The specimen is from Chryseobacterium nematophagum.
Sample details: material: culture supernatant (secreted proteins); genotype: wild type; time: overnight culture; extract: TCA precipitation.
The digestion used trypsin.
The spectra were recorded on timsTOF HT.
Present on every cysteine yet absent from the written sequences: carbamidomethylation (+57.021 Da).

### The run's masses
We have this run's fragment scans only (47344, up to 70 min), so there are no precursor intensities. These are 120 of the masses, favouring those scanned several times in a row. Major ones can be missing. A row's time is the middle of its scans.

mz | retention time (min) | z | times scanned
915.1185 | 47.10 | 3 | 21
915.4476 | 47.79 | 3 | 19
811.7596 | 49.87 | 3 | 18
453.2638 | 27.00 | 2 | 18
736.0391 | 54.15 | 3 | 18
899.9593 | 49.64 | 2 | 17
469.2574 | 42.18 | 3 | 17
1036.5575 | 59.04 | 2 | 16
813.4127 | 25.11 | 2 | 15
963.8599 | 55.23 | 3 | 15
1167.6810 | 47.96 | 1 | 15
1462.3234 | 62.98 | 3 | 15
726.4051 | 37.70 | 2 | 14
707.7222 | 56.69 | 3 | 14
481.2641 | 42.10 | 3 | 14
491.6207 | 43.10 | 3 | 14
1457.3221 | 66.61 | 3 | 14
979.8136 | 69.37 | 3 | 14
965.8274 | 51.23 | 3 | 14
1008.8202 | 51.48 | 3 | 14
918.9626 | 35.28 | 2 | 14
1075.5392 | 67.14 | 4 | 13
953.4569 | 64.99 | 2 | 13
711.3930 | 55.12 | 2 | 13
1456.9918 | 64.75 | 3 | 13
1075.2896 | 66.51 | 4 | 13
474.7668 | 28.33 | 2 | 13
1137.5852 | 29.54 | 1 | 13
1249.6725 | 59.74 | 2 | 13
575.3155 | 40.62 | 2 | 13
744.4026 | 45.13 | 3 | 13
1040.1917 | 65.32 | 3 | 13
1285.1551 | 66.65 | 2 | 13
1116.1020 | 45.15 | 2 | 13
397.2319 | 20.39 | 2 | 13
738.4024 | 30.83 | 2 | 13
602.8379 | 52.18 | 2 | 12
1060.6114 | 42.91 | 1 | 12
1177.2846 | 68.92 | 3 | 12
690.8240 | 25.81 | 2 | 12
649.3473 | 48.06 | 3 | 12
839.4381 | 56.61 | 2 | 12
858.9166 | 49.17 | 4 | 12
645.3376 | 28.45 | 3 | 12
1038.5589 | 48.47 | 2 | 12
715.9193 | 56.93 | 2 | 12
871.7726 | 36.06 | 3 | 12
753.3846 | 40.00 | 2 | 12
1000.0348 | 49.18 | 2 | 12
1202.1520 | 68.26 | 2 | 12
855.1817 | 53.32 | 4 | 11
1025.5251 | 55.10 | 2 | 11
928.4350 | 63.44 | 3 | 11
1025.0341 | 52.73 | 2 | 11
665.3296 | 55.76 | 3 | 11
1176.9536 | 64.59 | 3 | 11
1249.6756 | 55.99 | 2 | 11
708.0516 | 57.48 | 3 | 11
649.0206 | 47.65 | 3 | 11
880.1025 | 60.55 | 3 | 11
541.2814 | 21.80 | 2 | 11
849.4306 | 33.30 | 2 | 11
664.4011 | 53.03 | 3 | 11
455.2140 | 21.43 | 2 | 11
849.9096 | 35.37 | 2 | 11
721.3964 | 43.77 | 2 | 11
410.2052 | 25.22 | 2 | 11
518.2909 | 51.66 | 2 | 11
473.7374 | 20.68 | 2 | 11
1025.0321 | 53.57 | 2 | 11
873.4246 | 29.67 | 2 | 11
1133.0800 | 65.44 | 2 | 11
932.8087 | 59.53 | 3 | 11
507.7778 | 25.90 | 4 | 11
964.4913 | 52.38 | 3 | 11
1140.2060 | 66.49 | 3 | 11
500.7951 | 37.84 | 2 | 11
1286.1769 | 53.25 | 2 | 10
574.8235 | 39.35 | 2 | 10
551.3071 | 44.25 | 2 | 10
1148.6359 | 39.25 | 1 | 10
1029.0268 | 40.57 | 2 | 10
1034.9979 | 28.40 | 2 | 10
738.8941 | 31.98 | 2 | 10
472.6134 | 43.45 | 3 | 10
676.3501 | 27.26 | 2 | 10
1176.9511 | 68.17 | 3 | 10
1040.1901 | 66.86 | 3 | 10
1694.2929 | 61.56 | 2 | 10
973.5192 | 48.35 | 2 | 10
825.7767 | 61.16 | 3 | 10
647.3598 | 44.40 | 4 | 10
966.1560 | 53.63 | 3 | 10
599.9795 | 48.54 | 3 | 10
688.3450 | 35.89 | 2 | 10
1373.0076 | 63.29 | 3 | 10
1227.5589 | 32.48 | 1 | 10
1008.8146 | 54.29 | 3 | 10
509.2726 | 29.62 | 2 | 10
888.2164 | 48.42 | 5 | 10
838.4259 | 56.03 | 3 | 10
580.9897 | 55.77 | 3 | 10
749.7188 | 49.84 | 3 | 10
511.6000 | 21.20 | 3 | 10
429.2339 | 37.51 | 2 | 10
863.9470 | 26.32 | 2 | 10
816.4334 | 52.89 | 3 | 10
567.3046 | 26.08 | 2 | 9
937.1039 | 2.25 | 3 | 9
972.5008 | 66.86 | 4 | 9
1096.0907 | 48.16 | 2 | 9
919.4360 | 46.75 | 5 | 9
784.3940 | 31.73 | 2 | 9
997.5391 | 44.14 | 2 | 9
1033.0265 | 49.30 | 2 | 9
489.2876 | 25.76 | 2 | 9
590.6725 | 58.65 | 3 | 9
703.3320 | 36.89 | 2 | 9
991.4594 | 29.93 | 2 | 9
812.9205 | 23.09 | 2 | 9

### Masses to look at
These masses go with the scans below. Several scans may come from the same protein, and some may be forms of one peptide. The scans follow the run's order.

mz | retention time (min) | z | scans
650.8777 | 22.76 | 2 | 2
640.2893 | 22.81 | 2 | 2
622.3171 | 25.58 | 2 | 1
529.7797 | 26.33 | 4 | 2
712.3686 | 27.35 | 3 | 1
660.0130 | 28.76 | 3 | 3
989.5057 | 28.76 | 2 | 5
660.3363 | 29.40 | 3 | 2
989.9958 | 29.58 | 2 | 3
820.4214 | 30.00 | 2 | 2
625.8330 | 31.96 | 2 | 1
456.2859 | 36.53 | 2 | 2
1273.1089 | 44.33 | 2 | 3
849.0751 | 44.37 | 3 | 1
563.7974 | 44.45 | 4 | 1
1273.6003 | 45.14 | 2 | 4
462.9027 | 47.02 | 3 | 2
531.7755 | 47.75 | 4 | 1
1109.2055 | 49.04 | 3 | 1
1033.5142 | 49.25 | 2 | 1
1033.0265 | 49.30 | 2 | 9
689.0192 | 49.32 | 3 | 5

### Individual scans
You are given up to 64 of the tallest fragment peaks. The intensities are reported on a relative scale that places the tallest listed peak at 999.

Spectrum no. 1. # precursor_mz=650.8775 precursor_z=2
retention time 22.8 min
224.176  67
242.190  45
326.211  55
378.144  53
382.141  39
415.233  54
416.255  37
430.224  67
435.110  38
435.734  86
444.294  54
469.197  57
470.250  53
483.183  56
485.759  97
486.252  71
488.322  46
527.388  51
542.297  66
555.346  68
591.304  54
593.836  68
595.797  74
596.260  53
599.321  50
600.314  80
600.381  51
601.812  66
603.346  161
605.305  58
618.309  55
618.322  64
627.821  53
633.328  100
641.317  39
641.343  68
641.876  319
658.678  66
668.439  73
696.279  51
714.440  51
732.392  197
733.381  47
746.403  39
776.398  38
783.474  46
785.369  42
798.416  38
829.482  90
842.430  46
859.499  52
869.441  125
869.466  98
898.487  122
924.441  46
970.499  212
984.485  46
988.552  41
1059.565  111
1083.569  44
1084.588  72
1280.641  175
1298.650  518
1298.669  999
Top hit: KIAELLDDQKK - almost certain
Assigned peaks: 633.328 y5, 746.403 y6, 859.499 y7, 988.552 y8, 1059.565 y9, 242.190 b2, 555.346 b5, 668.439 b6, 783.474 b7, 898.487 b8, 485.759 y8-H2O++, 486.252 y8-NH3++, 224.176 b2-H2O, 326.211 b6-NH3++, 641.876 prec-H2O++

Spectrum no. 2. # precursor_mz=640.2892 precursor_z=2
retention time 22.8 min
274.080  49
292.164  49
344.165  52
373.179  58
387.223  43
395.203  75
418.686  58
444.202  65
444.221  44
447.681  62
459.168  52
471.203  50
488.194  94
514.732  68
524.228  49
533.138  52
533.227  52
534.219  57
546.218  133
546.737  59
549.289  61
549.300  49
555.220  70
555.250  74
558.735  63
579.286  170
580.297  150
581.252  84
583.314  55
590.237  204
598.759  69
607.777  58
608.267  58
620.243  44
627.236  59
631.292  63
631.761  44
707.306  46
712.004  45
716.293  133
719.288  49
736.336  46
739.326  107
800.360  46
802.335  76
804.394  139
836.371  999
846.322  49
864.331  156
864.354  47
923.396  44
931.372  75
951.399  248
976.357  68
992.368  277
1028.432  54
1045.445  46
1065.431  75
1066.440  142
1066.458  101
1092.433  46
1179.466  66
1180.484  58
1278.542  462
Top hit: TINDPCPSGYR - almost certain
Assigned peaks: 395.203 y3, 579.286 y5, 739.326 y6, 836.371 y7, 418.686 y7++, 951.399 y8, 1065.431 y9, 533.227 y9++, 444.202 b4, 581.252 y10-NH3++, 524.228 b5-NH3, 631.292 prec-H2O++

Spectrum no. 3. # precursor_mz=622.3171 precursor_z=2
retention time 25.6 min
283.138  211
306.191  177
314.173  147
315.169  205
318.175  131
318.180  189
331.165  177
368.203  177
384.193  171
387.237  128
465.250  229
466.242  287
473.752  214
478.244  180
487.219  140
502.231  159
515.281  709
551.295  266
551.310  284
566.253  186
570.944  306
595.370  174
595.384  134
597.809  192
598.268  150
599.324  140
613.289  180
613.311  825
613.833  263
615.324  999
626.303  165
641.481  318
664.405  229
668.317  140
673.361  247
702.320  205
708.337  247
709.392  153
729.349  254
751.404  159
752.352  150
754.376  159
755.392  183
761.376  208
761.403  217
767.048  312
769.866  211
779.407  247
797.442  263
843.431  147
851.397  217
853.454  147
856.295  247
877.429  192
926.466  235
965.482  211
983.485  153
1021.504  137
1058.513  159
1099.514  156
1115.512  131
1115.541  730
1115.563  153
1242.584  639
Top hit: KGESITYFGNK - almost certain
Assigned peaks: 318.175 y3, 465.250 y4, 729.349 y6, 1058.513 y9, 1115.541 y10, 315.169 b3, 515.281 b5, 779.407 b7, 926.466 b8, 983.485 b9, 384.193 b4-H2O, 761.376 b7-H2O, 965.482 b9-H2O, 751.404 a7, 613.311 prec-H2O++

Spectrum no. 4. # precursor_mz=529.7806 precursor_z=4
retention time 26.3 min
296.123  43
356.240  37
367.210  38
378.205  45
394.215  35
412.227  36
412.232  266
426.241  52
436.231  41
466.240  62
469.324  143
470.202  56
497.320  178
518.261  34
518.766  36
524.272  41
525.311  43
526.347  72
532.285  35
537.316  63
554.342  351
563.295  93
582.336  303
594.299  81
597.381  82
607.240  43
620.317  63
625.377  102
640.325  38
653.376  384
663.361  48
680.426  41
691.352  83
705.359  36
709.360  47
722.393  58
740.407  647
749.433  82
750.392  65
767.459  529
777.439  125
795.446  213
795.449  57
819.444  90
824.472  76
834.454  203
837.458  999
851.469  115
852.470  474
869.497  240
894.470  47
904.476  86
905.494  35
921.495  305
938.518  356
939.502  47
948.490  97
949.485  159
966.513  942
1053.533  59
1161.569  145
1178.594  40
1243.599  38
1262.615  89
Top hit: RLNLGAT[-18.0106]SGNPDTPSAGIHGAK - about even; or RLNLGATS[-18.0106]GNPDTPSAGIHGAK - about even
Too few site-determining ions to place the modification firmly.
Assigned peaks (first sequence): 412.232 y4, 525.311 y5, 582.336 y6, 653.376 y7, 740.407 y8, 837.458 y9, 1053.533 y11, 497.320 b4, 554.342 b5, 625.377 b6, 795.446 b8, 852.470 b9, 966.513 b10, 532.285 b11++, 1178.594 b12, 640.325 b13++, 722.393 y8-H2O, 819.444 y9-H2O, 518.261 y11-H2O++, 367.210 b3-NH3, 537.316 b5-NH3, 777.439 b8-H2O, 834.454 b9-H2O, 949.485 b10-NH3, 1161.569 b12-NH3, 1262.615 b13-NH3, 356.240 a3, 469.324 a4, 526.347 a5, 597.381 a6, 767.459 a8, 824.472 a9, 938.518 a10, 563.295 int(PSAGIH), 518.766 y11-H2O++ isotope

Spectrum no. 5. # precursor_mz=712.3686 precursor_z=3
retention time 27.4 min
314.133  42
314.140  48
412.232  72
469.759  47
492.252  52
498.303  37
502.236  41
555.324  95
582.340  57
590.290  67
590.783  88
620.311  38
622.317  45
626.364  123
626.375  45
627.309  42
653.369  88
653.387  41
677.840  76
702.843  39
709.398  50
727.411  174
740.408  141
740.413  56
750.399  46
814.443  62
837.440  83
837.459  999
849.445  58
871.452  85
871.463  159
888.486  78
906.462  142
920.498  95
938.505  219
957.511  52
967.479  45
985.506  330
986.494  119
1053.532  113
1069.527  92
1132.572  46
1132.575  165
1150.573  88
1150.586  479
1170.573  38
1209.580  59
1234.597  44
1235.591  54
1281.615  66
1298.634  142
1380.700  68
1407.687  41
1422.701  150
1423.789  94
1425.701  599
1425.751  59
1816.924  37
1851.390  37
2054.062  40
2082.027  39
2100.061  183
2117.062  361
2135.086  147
Top hit: RLN[+0.9840]LGATSGNPDTPSAGIHGAK - highly likely
Assigned peaks: 412.232 y4, 582.340 y6, 653.369 y7, 740.408 y8, 837.459 y9, 938.505 y10, 469.759 y10++, 1053.532 y11, 1150.586 y12, 498.303 b4, 555.324 b5, 626.364 b6, 727.411 b7, 814.443 b8, 871.463 b9, 985.506 b10, 1298.634 b13, 920.498 y10-H2O, 1132.575 y12-H2O, 709.398 b7-H2O, 590.290 b12-H2O++, 590.783 b12-NH3++, 1281.615 b13-NH3, 957.511 a10, 2135.086 prec, 314.133 int(PDT)

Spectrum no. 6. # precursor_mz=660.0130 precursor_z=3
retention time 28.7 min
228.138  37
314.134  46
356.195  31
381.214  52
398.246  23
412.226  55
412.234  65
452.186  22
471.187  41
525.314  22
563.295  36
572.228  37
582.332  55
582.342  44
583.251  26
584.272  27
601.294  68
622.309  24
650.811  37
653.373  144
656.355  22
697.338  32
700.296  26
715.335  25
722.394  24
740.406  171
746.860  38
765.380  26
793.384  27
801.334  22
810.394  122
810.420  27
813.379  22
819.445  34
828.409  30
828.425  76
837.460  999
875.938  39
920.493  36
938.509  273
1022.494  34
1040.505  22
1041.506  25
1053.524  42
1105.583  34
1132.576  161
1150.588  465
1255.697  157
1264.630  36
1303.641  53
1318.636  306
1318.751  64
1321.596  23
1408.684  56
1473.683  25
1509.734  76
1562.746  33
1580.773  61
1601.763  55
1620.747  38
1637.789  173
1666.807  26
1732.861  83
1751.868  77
Against scan 5, this peptide measures about 157.07 Da lighter. Shared peaks include that scan's y4, y6, y7, y8, y9, y10, y11 and y12. Shifted by that mass: that scan's b10 to 828.425 (b9 here).
Top hit: LNLGATSGNPDTPSAGIHGAK - highly likely
Assigned peaks: 412.234 y4, 525.314 y5, 582.332 y6, 653.373 y7, 740.406 y8, 837.460 y9, 938.509 y10, 1053.524 y11, 1150.588 y12, 1264.630 y13, 1408.684 y15, 1509.734 y16, 1580.773 y17, 1637.789 y18, 875.938 y19++, 622.309 y20+++, 228.138 b2, 398.246 b4, 828.425 b9, 1040.505 b11, 722.394 y8-H2O, 819.445 y9-H2O, 920.493 y10-H2O, 1132.576 y12-H2O, 1303.641 y14-H2O, 746.860 y16-NH3++, 1562.746 y17-H2O, 1620.747 y18-NH3, 810.394 y18-H2O++, 1732.861 y19-H2O, 381.214 b4-NH3, 810.420 b9-H2O, 1022.494 b11-H2O, 314.134 int(PDT), 356.195 int(NLGA), 563.295 int(PSAGIH), 1041.506 b11 isotope

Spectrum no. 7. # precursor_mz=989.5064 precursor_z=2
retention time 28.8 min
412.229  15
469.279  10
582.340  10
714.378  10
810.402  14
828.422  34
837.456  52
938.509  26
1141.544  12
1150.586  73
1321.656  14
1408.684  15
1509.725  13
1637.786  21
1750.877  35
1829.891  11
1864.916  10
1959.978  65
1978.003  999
Same neutral mass as scan 6, in a different charge state and at about the same time. Recurring here: scan 6's y4, y6, y9, y10, y12, y15, y16 and y18.
Top hit: LNLGATSGNPDTPSAGIHGAK - almost certain
Assigned peaks: 412.229 y4, 582.340 y6, 837.456 y9, 938.509 y10, 1150.586 y12, 1321.656 y14, 1408.684 y15, 1509.725 y16, 1637.786 y18, 1750.877 y19, 1864.916 y20, 469.279 b5, 714.378 b8, 828.422 b9, 1141.544 b12, 810.402 b9-H2O, 1978.003 prec

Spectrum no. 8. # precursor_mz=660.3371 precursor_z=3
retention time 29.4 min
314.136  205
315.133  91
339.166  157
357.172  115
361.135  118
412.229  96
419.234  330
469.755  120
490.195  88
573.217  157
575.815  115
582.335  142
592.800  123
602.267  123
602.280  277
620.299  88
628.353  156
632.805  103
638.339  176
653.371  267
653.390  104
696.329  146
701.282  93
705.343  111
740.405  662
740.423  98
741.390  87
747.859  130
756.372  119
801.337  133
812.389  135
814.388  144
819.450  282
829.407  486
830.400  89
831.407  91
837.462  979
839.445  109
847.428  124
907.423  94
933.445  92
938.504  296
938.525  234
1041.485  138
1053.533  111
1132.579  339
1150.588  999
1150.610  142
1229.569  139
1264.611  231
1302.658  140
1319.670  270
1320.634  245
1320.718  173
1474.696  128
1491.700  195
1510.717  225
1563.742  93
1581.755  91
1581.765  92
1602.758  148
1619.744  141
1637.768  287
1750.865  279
Against scan 6, this peptide measures about 0.97 Da heavier. The peaks in common include scan 6's y4, y6, y7, y8, y9, y10, y11 and y12. Shifted by that mass: scan 6's b9 to 829.407, b11 to 1041.485, y16 to 1510.717, y17 to 1581.755.
Top hit: LNLGATSGN[+0.9840]PDTPSAGIHGAK - highly likely; or LN[+0.9840]LGATSGNPDTPSAGIHGAK - less likely
Too few site-determining ions to place the modification firmly.
Assigned peaks (first sequence): 412.229 y4, 582.335 y6, 653.371 y7, 740.405 y8, 837.462 y9, 419.234 y9++, 938.504 y10, 469.755 y10++, 1053.533 y11, 1150.588 y12, 705.343 y15++, 1510.717 y16, 1581.755 y17, 933.445 y20++, 829.407 b9, 1041.485 b11, 819.450 y9-H2O, 1132.579 y12-H2O, 696.329 y15-H2O++, 1563.742 y17-H2O, 812.389 b9-NH3, 314.136 int(PDT), 361.135 int(TSGN[+0.9840])

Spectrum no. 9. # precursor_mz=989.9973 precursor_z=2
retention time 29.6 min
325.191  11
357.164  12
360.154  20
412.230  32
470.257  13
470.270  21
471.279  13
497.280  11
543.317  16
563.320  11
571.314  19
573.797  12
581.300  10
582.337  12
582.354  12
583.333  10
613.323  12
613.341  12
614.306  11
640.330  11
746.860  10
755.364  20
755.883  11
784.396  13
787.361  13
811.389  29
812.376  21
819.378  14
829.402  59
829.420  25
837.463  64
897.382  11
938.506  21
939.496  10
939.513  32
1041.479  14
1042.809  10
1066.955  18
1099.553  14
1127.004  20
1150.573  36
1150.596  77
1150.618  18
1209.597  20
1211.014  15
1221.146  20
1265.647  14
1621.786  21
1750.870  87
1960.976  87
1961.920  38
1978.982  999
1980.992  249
Same neutral mass as scan 8, in a different charge state and at about the same time. A modification may sit on another residue here, which would move the fragments between the two sites. The peaks in common include scan 8's b9, b11, y4, y6, y9, y10 and y12.
Top hit: LN[+0.9840]LGATSGNPDTPSAGIHGAK - highly likely
Assigned peaks: 412.230 y4, 582.337 y6, 837.463 y9, 938.506 y10, 1150.596 y12, 755.364 y16++, 1750.870 y19, 470.257 b5, 571.314 b6, 829.402 b9, 1041.479 b11, 746.860 y16-NH3++, 640.330 b7-H2O, 811.389 b9-H2O, 812.376 b9-NH3, 543.317 a6, 1978.982 prec, 360.154 int(TSGN)

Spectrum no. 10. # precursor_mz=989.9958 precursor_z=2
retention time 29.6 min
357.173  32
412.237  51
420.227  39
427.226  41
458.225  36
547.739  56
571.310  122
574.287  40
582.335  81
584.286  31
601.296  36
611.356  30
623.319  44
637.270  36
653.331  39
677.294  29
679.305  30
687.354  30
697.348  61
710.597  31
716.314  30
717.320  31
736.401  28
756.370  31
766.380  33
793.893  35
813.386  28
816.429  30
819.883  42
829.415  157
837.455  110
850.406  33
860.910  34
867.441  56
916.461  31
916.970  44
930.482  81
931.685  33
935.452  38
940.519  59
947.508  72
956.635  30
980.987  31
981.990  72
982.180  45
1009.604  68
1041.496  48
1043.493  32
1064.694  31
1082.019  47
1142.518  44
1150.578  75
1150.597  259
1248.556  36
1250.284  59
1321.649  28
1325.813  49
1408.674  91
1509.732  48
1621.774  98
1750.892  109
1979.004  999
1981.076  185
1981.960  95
Same precursor as scan 9 and at about the same time. Recurring here: that scan's b6, b9, b11, y4, y6, y9, y12 and y19.
Top hit: LN[+0.9840]LGATSGNPDTPSAGIHGAK - more likely than not
Assigned peaks: 412.237 y4, 582.335 y6, 837.455 y9, 1150.578 y12, 1321.649 y14, 1408.674 y15, 1509.732 y16, 1750.892 y19, 571.310 b6, 829.415 b9, 1041.496 b11, 1142.518 b12, 867.441 y19-NH3++, 697.348 b8-H2O, 980.987 prec-H2O++

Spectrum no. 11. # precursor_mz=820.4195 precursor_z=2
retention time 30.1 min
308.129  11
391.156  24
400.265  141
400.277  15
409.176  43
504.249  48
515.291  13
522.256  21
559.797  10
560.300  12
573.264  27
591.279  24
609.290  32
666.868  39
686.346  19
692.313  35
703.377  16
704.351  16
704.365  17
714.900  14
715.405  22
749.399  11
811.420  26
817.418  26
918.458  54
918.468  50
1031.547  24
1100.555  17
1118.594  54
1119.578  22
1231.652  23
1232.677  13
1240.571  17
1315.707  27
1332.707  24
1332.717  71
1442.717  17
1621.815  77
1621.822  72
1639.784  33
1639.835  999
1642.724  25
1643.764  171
Top hit: SGYTLSLTNTSDPRK - almost certain
Assigned peaks: 400.265 y3, 515.291 y4, 703.377 y6, 817.418 y7, 918.468 y8, 1031.547 y9, 1118.594 y10, 559.797 y10++, 1231.652 y11, 1332.707 y12, 666.868 y12++, 308.129 b3, 409.176 b4, 522.256 b5, 609.290 b6, 1240.571 b12, 686.346 y6-NH3, 1100.555 y10-H2O, 1315.707 y12-NH3, 391.156 b4-H2O, 504.249 b5-H2O, 591.279 b6-H2O, 704.365 b7-H2O, 811.420 prec-H2O++, 1639.835 prec, 560.300 y10++ isotope

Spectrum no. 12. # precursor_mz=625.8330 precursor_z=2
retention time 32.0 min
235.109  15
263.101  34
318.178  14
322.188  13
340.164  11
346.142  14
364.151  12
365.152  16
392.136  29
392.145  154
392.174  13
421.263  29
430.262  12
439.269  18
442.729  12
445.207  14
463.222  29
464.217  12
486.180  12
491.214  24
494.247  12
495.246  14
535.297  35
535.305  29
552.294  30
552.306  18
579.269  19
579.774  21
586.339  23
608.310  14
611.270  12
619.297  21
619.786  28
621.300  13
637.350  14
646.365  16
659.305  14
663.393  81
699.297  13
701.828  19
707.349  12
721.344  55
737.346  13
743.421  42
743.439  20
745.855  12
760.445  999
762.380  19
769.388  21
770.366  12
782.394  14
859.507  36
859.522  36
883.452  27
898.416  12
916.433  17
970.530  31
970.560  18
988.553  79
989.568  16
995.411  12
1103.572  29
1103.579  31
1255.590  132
Top hit: FDEVPKNVFR - almost certain
Assigned peaks: 322.188 y2, 421.263 y3, 535.297 y4, 663.393 y5, 760.445 y6, 859.522 y7, 430.262 y7++, 988.553 y8, 1103.579 y9, 552.294 y9++, 263.101 b2, 392.145 b3, 491.214 b4, 646.365 y5-NH3, 743.421 y6-NH3, 970.560 y8-H2O, 235.109 a2, 364.151 a3, 463.222 a4, 439.269 int(VPKN), 586.339 int(PKNVF)

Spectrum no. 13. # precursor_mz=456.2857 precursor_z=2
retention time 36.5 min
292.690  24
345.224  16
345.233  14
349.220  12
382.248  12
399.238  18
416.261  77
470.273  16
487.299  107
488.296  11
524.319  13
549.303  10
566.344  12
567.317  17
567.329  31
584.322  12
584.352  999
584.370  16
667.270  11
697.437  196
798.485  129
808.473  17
Top hit: LTLPAAGLR - almost certain
Assigned peaks: 345.224 y3, 416.261 y4, 487.299 y5, 584.352 y6, 697.437 y7, 349.220 y7++, 798.485 y8, 399.238 y4-NH3, 470.273 y5-NH3, 567.329 y6-NH3

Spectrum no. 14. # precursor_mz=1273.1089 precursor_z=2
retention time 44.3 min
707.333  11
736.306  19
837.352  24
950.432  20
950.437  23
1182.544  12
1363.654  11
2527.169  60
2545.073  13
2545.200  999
Top hit: TGLFSNSPTNYGSAVVLTCGSNGNK - about even
Assigned peaks: 736.306 y7, 837.352 y8, 950.437 y9, 1363.654 y14, 707.333 b7, 1182.544 b11, 2545.200 prec

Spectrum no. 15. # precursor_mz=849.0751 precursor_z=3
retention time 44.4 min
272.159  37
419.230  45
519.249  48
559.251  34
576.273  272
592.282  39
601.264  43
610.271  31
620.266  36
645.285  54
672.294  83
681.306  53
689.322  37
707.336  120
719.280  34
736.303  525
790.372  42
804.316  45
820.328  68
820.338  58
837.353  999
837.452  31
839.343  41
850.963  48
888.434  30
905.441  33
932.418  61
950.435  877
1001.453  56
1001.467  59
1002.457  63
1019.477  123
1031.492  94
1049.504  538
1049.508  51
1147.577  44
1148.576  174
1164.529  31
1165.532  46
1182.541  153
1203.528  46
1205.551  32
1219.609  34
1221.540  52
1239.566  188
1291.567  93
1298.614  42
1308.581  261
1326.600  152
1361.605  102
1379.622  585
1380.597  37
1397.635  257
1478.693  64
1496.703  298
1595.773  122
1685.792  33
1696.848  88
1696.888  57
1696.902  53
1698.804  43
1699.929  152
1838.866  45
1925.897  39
Top hit: TGLFSNSPTNYGSAVVLTCGSNGNK - almost certain
Assigned peaks: 519.249 y5, 576.273 y6, 736.303 y7, 837.353 y8, 950.435 y9, 1049.504 y10, 1148.576 y11, 1219.609 y12, 1838.866 y18, 1925.897 y19, 272.159 b3, 419.230 b4, 707.336 b7, 905.441 b9, 1019.477 b10, 1182.541 b11, 1239.566 b12, 1326.600 b13, 1397.635 b14, 1496.703 b15, 1595.773 b16, 559.251 y6-NH3, 719.280 y7-NH3, 820.328 y8-NH3, 932.418 y9-H2O, 1031.492 y10-H2O, 689.322 b7-H2O, 1001.467 b10-H2O, 1002.457 b10-NH3, 1164.529 b11-H2O, 1221.540 b12-H2O, 1308.581 b13-H2O, 1379.622 b14-H2O, 1380.597 b14-NH3, 1478.693 b15-H2O, 620.266 int(PTNYGS)

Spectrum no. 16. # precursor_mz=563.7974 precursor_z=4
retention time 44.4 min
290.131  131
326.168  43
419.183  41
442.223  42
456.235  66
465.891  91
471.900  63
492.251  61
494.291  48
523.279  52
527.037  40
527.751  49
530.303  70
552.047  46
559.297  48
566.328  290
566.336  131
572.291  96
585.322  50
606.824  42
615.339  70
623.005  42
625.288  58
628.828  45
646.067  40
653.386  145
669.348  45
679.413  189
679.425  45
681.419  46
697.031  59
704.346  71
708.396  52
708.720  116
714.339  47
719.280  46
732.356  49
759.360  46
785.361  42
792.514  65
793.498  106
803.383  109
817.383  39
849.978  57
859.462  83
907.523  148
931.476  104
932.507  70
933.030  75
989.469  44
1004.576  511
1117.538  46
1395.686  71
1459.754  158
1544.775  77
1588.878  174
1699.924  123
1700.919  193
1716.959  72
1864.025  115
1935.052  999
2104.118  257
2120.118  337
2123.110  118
Top hit: MWAFQHFTAKPDIISFGKK - almost certain
Assigned peaks: 566.328 y5, 679.413 y6, 907.523 y8, 1004.576 y9, 1588.878 y14, 530.303 y14+++, 1716.959 y15, 1864.025 y16, 932.507 y16++, 1935.052 y17, 1699.924 y15-NH3, 849.978 y15-H2O++, 2104.118 y18-NH3, 290.131 a2, 559.297 prec-H2O++++, 326.168 int(PDI), 1700.919 y15-NH3 isotope

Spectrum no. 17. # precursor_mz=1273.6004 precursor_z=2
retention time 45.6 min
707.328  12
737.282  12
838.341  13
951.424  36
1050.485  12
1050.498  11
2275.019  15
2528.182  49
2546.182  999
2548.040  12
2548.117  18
Against scan 15, the neutral mass is about 0.98 Da heavier. Shared peaks include that scan's b7. Moved by the same mass: scan 15's y7 to 737.282, y8 to 838.341, y9 to 951.424, y10 to 1050.485.
Top hit: TGLFSNSPTNYGSAVVLTCGSN[+0.9840]GNK - more likely than not; or TGLFSNSPTNYGSAVVLTCGSNGN[+0.9840]K - less likely
Too few site-determining ions to place the modification firmly.
Assigned peaks (first sequence): 737.282 y7, 838.341 y8, 951.424 y9, 1050.485 y10, 2275.019 y22, 707.328 b7, 2546.182 prec

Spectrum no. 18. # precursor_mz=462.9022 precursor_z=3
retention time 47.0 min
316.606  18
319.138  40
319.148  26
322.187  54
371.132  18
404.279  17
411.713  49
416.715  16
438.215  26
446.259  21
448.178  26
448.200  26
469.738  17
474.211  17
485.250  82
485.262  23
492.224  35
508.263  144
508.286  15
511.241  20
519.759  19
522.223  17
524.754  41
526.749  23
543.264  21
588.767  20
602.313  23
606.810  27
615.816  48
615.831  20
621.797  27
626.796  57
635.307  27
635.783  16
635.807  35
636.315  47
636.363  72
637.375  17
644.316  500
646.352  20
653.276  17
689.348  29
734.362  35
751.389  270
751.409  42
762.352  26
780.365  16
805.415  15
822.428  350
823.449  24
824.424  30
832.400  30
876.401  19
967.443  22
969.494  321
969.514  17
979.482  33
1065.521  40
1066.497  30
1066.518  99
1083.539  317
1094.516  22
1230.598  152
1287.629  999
Top hit: VGFNFADKWFR - almost certain
Assigned peaks: 322.187 y2, 508.263 y3, 636.363 y4, 751.389 y5, 822.428 y6, 411.713 y6++, 969.494 y7, 485.250 y7++, 1083.539 y8, 1230.598 y9, 1287.629 y10, 644.316 y10++, 636.315 b6, 1065.521 b9, 734.362 y5-NH3, 1066.518 y8-NH3, 635.307 y10-H2O++, 635.807 y10-NH3++, 524.754 b9-NH3++, 319.138 int(GFN)

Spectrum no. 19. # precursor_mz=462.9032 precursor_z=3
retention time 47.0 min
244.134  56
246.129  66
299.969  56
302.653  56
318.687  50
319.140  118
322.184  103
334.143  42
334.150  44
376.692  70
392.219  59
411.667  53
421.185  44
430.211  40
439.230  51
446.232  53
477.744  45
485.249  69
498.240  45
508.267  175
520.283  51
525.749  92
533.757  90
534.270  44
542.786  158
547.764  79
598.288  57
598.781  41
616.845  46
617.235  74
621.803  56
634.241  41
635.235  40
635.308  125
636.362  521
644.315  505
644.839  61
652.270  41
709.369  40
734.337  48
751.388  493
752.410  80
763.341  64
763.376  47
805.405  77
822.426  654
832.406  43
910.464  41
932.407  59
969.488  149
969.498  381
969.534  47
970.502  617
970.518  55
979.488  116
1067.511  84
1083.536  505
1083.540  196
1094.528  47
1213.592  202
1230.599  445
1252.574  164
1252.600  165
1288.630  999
Same precursor as scan 18 and at about the same time. Shared peaks include that scan's y4, y5, y6, y7, y7++, y8, y9 and y10++.
Top hit: VGFNFADKWFR - almost certain
Assigned peaks: 322.184 y2, 508.267 y3, 636.362 y4, 318.687 y4++, 751.388 y5, 822.426 y6, 969.498 y7, 485.249 y7++, 1083.536 y8, 1230.599 y9, 644.315 y10++, 805.405 y6-NH3, 533.757 y8-NH3++, 1213.592 y9-NH3, 635.308 y10-H2O++, 598.288 b10-NH3++, 319.140 int(GFN), 430.211 int(DKW)

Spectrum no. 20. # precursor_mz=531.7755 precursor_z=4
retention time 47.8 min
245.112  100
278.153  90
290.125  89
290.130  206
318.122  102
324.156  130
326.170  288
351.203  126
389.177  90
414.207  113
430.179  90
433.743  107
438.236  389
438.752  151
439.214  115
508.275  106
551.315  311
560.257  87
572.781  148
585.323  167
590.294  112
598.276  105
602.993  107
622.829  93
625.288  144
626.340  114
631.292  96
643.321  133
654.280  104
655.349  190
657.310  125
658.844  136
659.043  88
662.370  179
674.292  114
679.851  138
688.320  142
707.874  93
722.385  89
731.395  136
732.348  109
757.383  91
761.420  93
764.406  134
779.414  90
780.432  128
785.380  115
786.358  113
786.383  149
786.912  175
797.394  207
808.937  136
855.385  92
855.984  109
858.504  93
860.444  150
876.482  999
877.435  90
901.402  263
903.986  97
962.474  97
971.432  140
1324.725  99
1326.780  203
Against scan 16, this peptide measures about 128.09 Da lighter. Moved by the same mass: that scan's y5 to 438.236 (y4 here), y6 to 551.315 (y5 here), y9 to 876.482 (y8 here).
Top hit: MWAFQHFTAKPDIISFGK - highly likely
Assigned peaks: 351.203 y3, 438.236 y4, 551.315 y5, 876.482 y8, 438.752 y8++, 662.370 y12++, 903.986 y16++, 602.993 y16+++, 318.122 b2, 761.420 y7-H2O, 722.385 y13-NH3++, 290.130 a2, 326.170 int(PDI)

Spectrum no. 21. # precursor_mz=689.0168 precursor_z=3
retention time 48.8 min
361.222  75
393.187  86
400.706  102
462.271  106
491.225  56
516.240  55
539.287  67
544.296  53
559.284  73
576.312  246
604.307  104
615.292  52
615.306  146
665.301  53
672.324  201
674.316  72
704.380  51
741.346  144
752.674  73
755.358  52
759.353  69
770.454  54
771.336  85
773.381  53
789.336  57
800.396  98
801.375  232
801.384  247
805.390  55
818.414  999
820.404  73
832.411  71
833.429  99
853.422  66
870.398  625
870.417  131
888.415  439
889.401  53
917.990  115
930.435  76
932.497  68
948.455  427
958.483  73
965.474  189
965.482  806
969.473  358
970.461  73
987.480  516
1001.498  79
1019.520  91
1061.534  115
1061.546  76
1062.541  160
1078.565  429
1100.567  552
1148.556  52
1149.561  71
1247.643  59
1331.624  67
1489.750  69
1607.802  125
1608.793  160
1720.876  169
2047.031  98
Top hit: VPTSTEWSVLFQNNTVSR - almost certain
Assigned peaks: 361.222 y3, 462.271 y4, 576.312 y5, 818.414 y7, 965.482 y8, 1078.565 y9, 615.292 b6, 801.375 b7, 888.415 b8, 987.480 b9, 1100.567 b10, 1247.643 b11, 1489.750 b13, 559.284 y5-NH3, 800.396 y7-H2O, 801.384 y7-NH3, 400.706 y7-H2O++, 948.455 y8-NH3, 1061.534 y9-NH3, 832.411 y14-NH3++, 870.398 b8-H2O, 969.473 b9-H2O, 773.381 a7

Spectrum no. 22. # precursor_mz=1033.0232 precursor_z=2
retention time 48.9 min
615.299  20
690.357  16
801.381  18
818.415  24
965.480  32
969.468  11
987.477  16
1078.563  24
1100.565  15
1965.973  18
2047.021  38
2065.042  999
The same neutral mass as scan 21, in a different charge state and at about the same time. The peaks in common include that scan's b6, b7, b9, b10, y7, y8 and y9.
Top hit: VPTSTEWSVLFQNNTVSR - highly likely
Assigned peaks: 690.357 y6, 818.415 y7, 965.480 y8, 1078.563 y9, 1965.973 y17, 615.299 b6, 801.381 b7, 987.477 b9, 1100.565 b10, 969.468 b9-H2O, 2065.042 prec

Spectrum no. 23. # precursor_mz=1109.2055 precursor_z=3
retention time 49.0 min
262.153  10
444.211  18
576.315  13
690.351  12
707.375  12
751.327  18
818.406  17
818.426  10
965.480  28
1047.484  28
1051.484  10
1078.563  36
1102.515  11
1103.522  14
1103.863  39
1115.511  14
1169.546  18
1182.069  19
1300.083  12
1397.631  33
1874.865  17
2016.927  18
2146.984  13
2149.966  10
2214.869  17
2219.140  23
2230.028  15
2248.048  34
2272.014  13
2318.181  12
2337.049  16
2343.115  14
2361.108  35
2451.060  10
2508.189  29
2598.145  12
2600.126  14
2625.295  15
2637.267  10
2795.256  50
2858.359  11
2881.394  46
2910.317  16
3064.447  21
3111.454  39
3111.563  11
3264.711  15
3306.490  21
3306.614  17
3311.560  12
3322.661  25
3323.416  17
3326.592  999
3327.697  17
Relative to scan 22, this peptide measures about 1260.56 Da heavier. The peaks in common include scan 22's y6, y7, y8 and y9. Moved by the same mass: that scan's b9 to 2248.048 (b20 here), b10 to 2361.108 (b21 here).
Top hit: TINDPCPSGYRVPTSTEWSVLFQNNTVSR - highly likely
Assigned peaks: 262.153 y2, 576.315 y5, 690.351 y6, 818.406 y7, 965.480 y8, 1078.563 y9, 2625.295 y23, 3111.454 y27, 444.211 b4, 2248.048 b20, 2361.108 b21, 2508.189 b22, 3064.447 b27, 2230.028 b20-H2O, 1115.511 b20-H2O++, 2343.115 b21-H2O, 1103.522 prec-NH3+++, 1103.863 prec-NH3+++ isotope

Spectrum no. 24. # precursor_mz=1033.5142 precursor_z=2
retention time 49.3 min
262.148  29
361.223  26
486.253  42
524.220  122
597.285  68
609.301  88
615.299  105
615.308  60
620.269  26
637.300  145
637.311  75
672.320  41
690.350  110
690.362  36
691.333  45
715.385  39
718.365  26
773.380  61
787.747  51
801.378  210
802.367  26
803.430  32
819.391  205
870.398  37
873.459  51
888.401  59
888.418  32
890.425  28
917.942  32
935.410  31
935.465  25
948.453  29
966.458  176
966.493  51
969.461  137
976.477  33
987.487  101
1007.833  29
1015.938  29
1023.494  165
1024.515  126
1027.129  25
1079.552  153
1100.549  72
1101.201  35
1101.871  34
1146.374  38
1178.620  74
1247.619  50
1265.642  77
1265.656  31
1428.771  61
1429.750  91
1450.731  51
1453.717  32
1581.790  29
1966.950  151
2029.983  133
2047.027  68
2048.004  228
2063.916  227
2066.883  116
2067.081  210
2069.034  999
Top hit: VPTSTEWSVLFQ[+0.9840]NNTVSR - about even; or VPTSTEWSVLFQNN[+0.9840]TVSR - less likely; or VPTSTEWSVLFQN[+0.9840]NTVSR - less likely
Too few site-determining ions to place the modification firmly.
Assigned peaks (first sequence): 262.148 y2, 361.223 y3, 690.350 y6, 819.391 y7, 966.458 y8, 1079.552 y9, 1178.620 y10, 1265.642 y11, 935.465 y16++, 1966.950 y17, 486.253 b5, 615.299 b6, 801.378 b7, 888.401 b8, 987.487 b9, 1100.549 b10, 1247.619 b11, 802.367 y7-NH3, 948.453 y8-H2O, 597.285 b6-H2O, 870.398 b8-H2O, 969.461 b9-H2O, 773.380 a7, 1024.515 prec-H2O++

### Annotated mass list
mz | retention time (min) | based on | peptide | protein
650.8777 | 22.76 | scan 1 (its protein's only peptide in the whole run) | KIAELLDDQKK | Phospholipase C, phosphocholine-specific (A0A3M7L658) (rests on one peptide)
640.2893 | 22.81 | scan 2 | TINDPCPSGYR | Uncharacterized protein (A0A3M7L8X8)
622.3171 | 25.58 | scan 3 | KGESITYFGNK | Aromatic hydrocarbon degradation protein (A0A3M7LC37)
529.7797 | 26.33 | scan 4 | RLNLGAT[-18.0106]SGNPDTPSAGIHGAK (site uncertain) | Uncharacterized protein (A0A3M7L8X8)
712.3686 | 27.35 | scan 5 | RLN[+0.9840]LGATSGNPDTPSAGIHGAK | Uncharacterized protein (A0A3M7L8X8)
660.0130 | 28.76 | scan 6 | LNLGATSGNPDTPSAGIHGAK | Uncharacterized protein (A0A3M7L8X8)
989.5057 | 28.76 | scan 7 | LNLGATSGNPDTPSAGIHGAK | Uncharacterized protein (A0A3M7L8X8)
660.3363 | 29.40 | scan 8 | LNLGATSGN[+0.9840]PDTPSAGIHGAK (site uncertain) | Uncharacterized protein (A0A3M7L8X8)
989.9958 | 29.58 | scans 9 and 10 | LN[+0.9840]LGATSGNPDTPSAGIHGAK | Uncharacterized protein (A0A3M7L8X8)
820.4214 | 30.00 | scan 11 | SGYTLSLTNTSDPRK | L-lysine-epsilon aminotransferase (A0A3M7LD68)
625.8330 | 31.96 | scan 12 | FDEVPKNVFR | L-lysine-epsilon aminotransferase (A0A3M7LD68)
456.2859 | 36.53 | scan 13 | LTLPAAGLR | Uncharacterized protein (A0A3M7L8X8)
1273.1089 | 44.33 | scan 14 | TGLFSNSPTNYGSAVVLTCGSNGNK (uncertain) | Uncharacterized protein (A0A3M7L8X8), if the peptide is right
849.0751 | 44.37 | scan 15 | TGLFSNSPTNYGSAVVLTCGSNGNK | Uncharacterized protein (A0A3M7L8X8)
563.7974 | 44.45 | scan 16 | MWAFQHFTAKPDIISFGKK | L-lysine-epsilon aminotransferase (A0A3M7LD68)
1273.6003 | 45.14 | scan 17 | TGLFSNSPTNYGSAVVLTCGSN[+0.9840]GNK (site uncertain) | Uncharacterized protein (A0A3M7L8X8)
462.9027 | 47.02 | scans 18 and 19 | VGFNFADKWFR | Aromatic hydrocarbon degradation protein (A0A3M7LC37)
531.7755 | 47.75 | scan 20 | MWAFQHFTAKPDIISFGK | L-lysine-epsilon aminotransferase (A0A3M7LD68)
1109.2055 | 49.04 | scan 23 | TINDPCPSGYRVPTSTEWSVLFQNNTVSR | Uncharacterized protein (A0A3M7L8X8)
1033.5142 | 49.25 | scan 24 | VPTSTEWSVLFQ[+0.9840]NNTVSR (site uncertain) | Uncharacterized protein (A0A3M7L8X8)
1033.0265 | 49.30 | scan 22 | VPTSTEWSVLFQNNTVSR | Uncharacterized protein (A0A3M7L8X8)
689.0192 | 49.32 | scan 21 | VPTSTEWSVLFQNNTVSR | Uncharacterized protein (A0A3M7L8X8)

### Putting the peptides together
- Scans 2, 4, 5, 6, 7, 8, 9, 13, 15, 17, 21, 22, 23 and 24: 7 peptides of Uncharacterized protein (D1632_15980, A0A3M7L8X8). These scans cover residues 481-502 and 542-604 of its 670 residues. Scans 10 and 14 may belong here too.
- Scans 3, 18 and 19: 2 peptides of Aromatic hydrocarbon degradation protein (D1632_07930, A0A3M7LC37). These scans cover residues 304-314 and 413-423 of its 428 residues.
- Scans 11, 12, 16 and 20: 4 peptides of L-lysine-epsilon aminotransferase (D1632_10560, A0A3M7LD68). These scans cover residues 159-173, 275-293 and 306-315 of its 441 residues.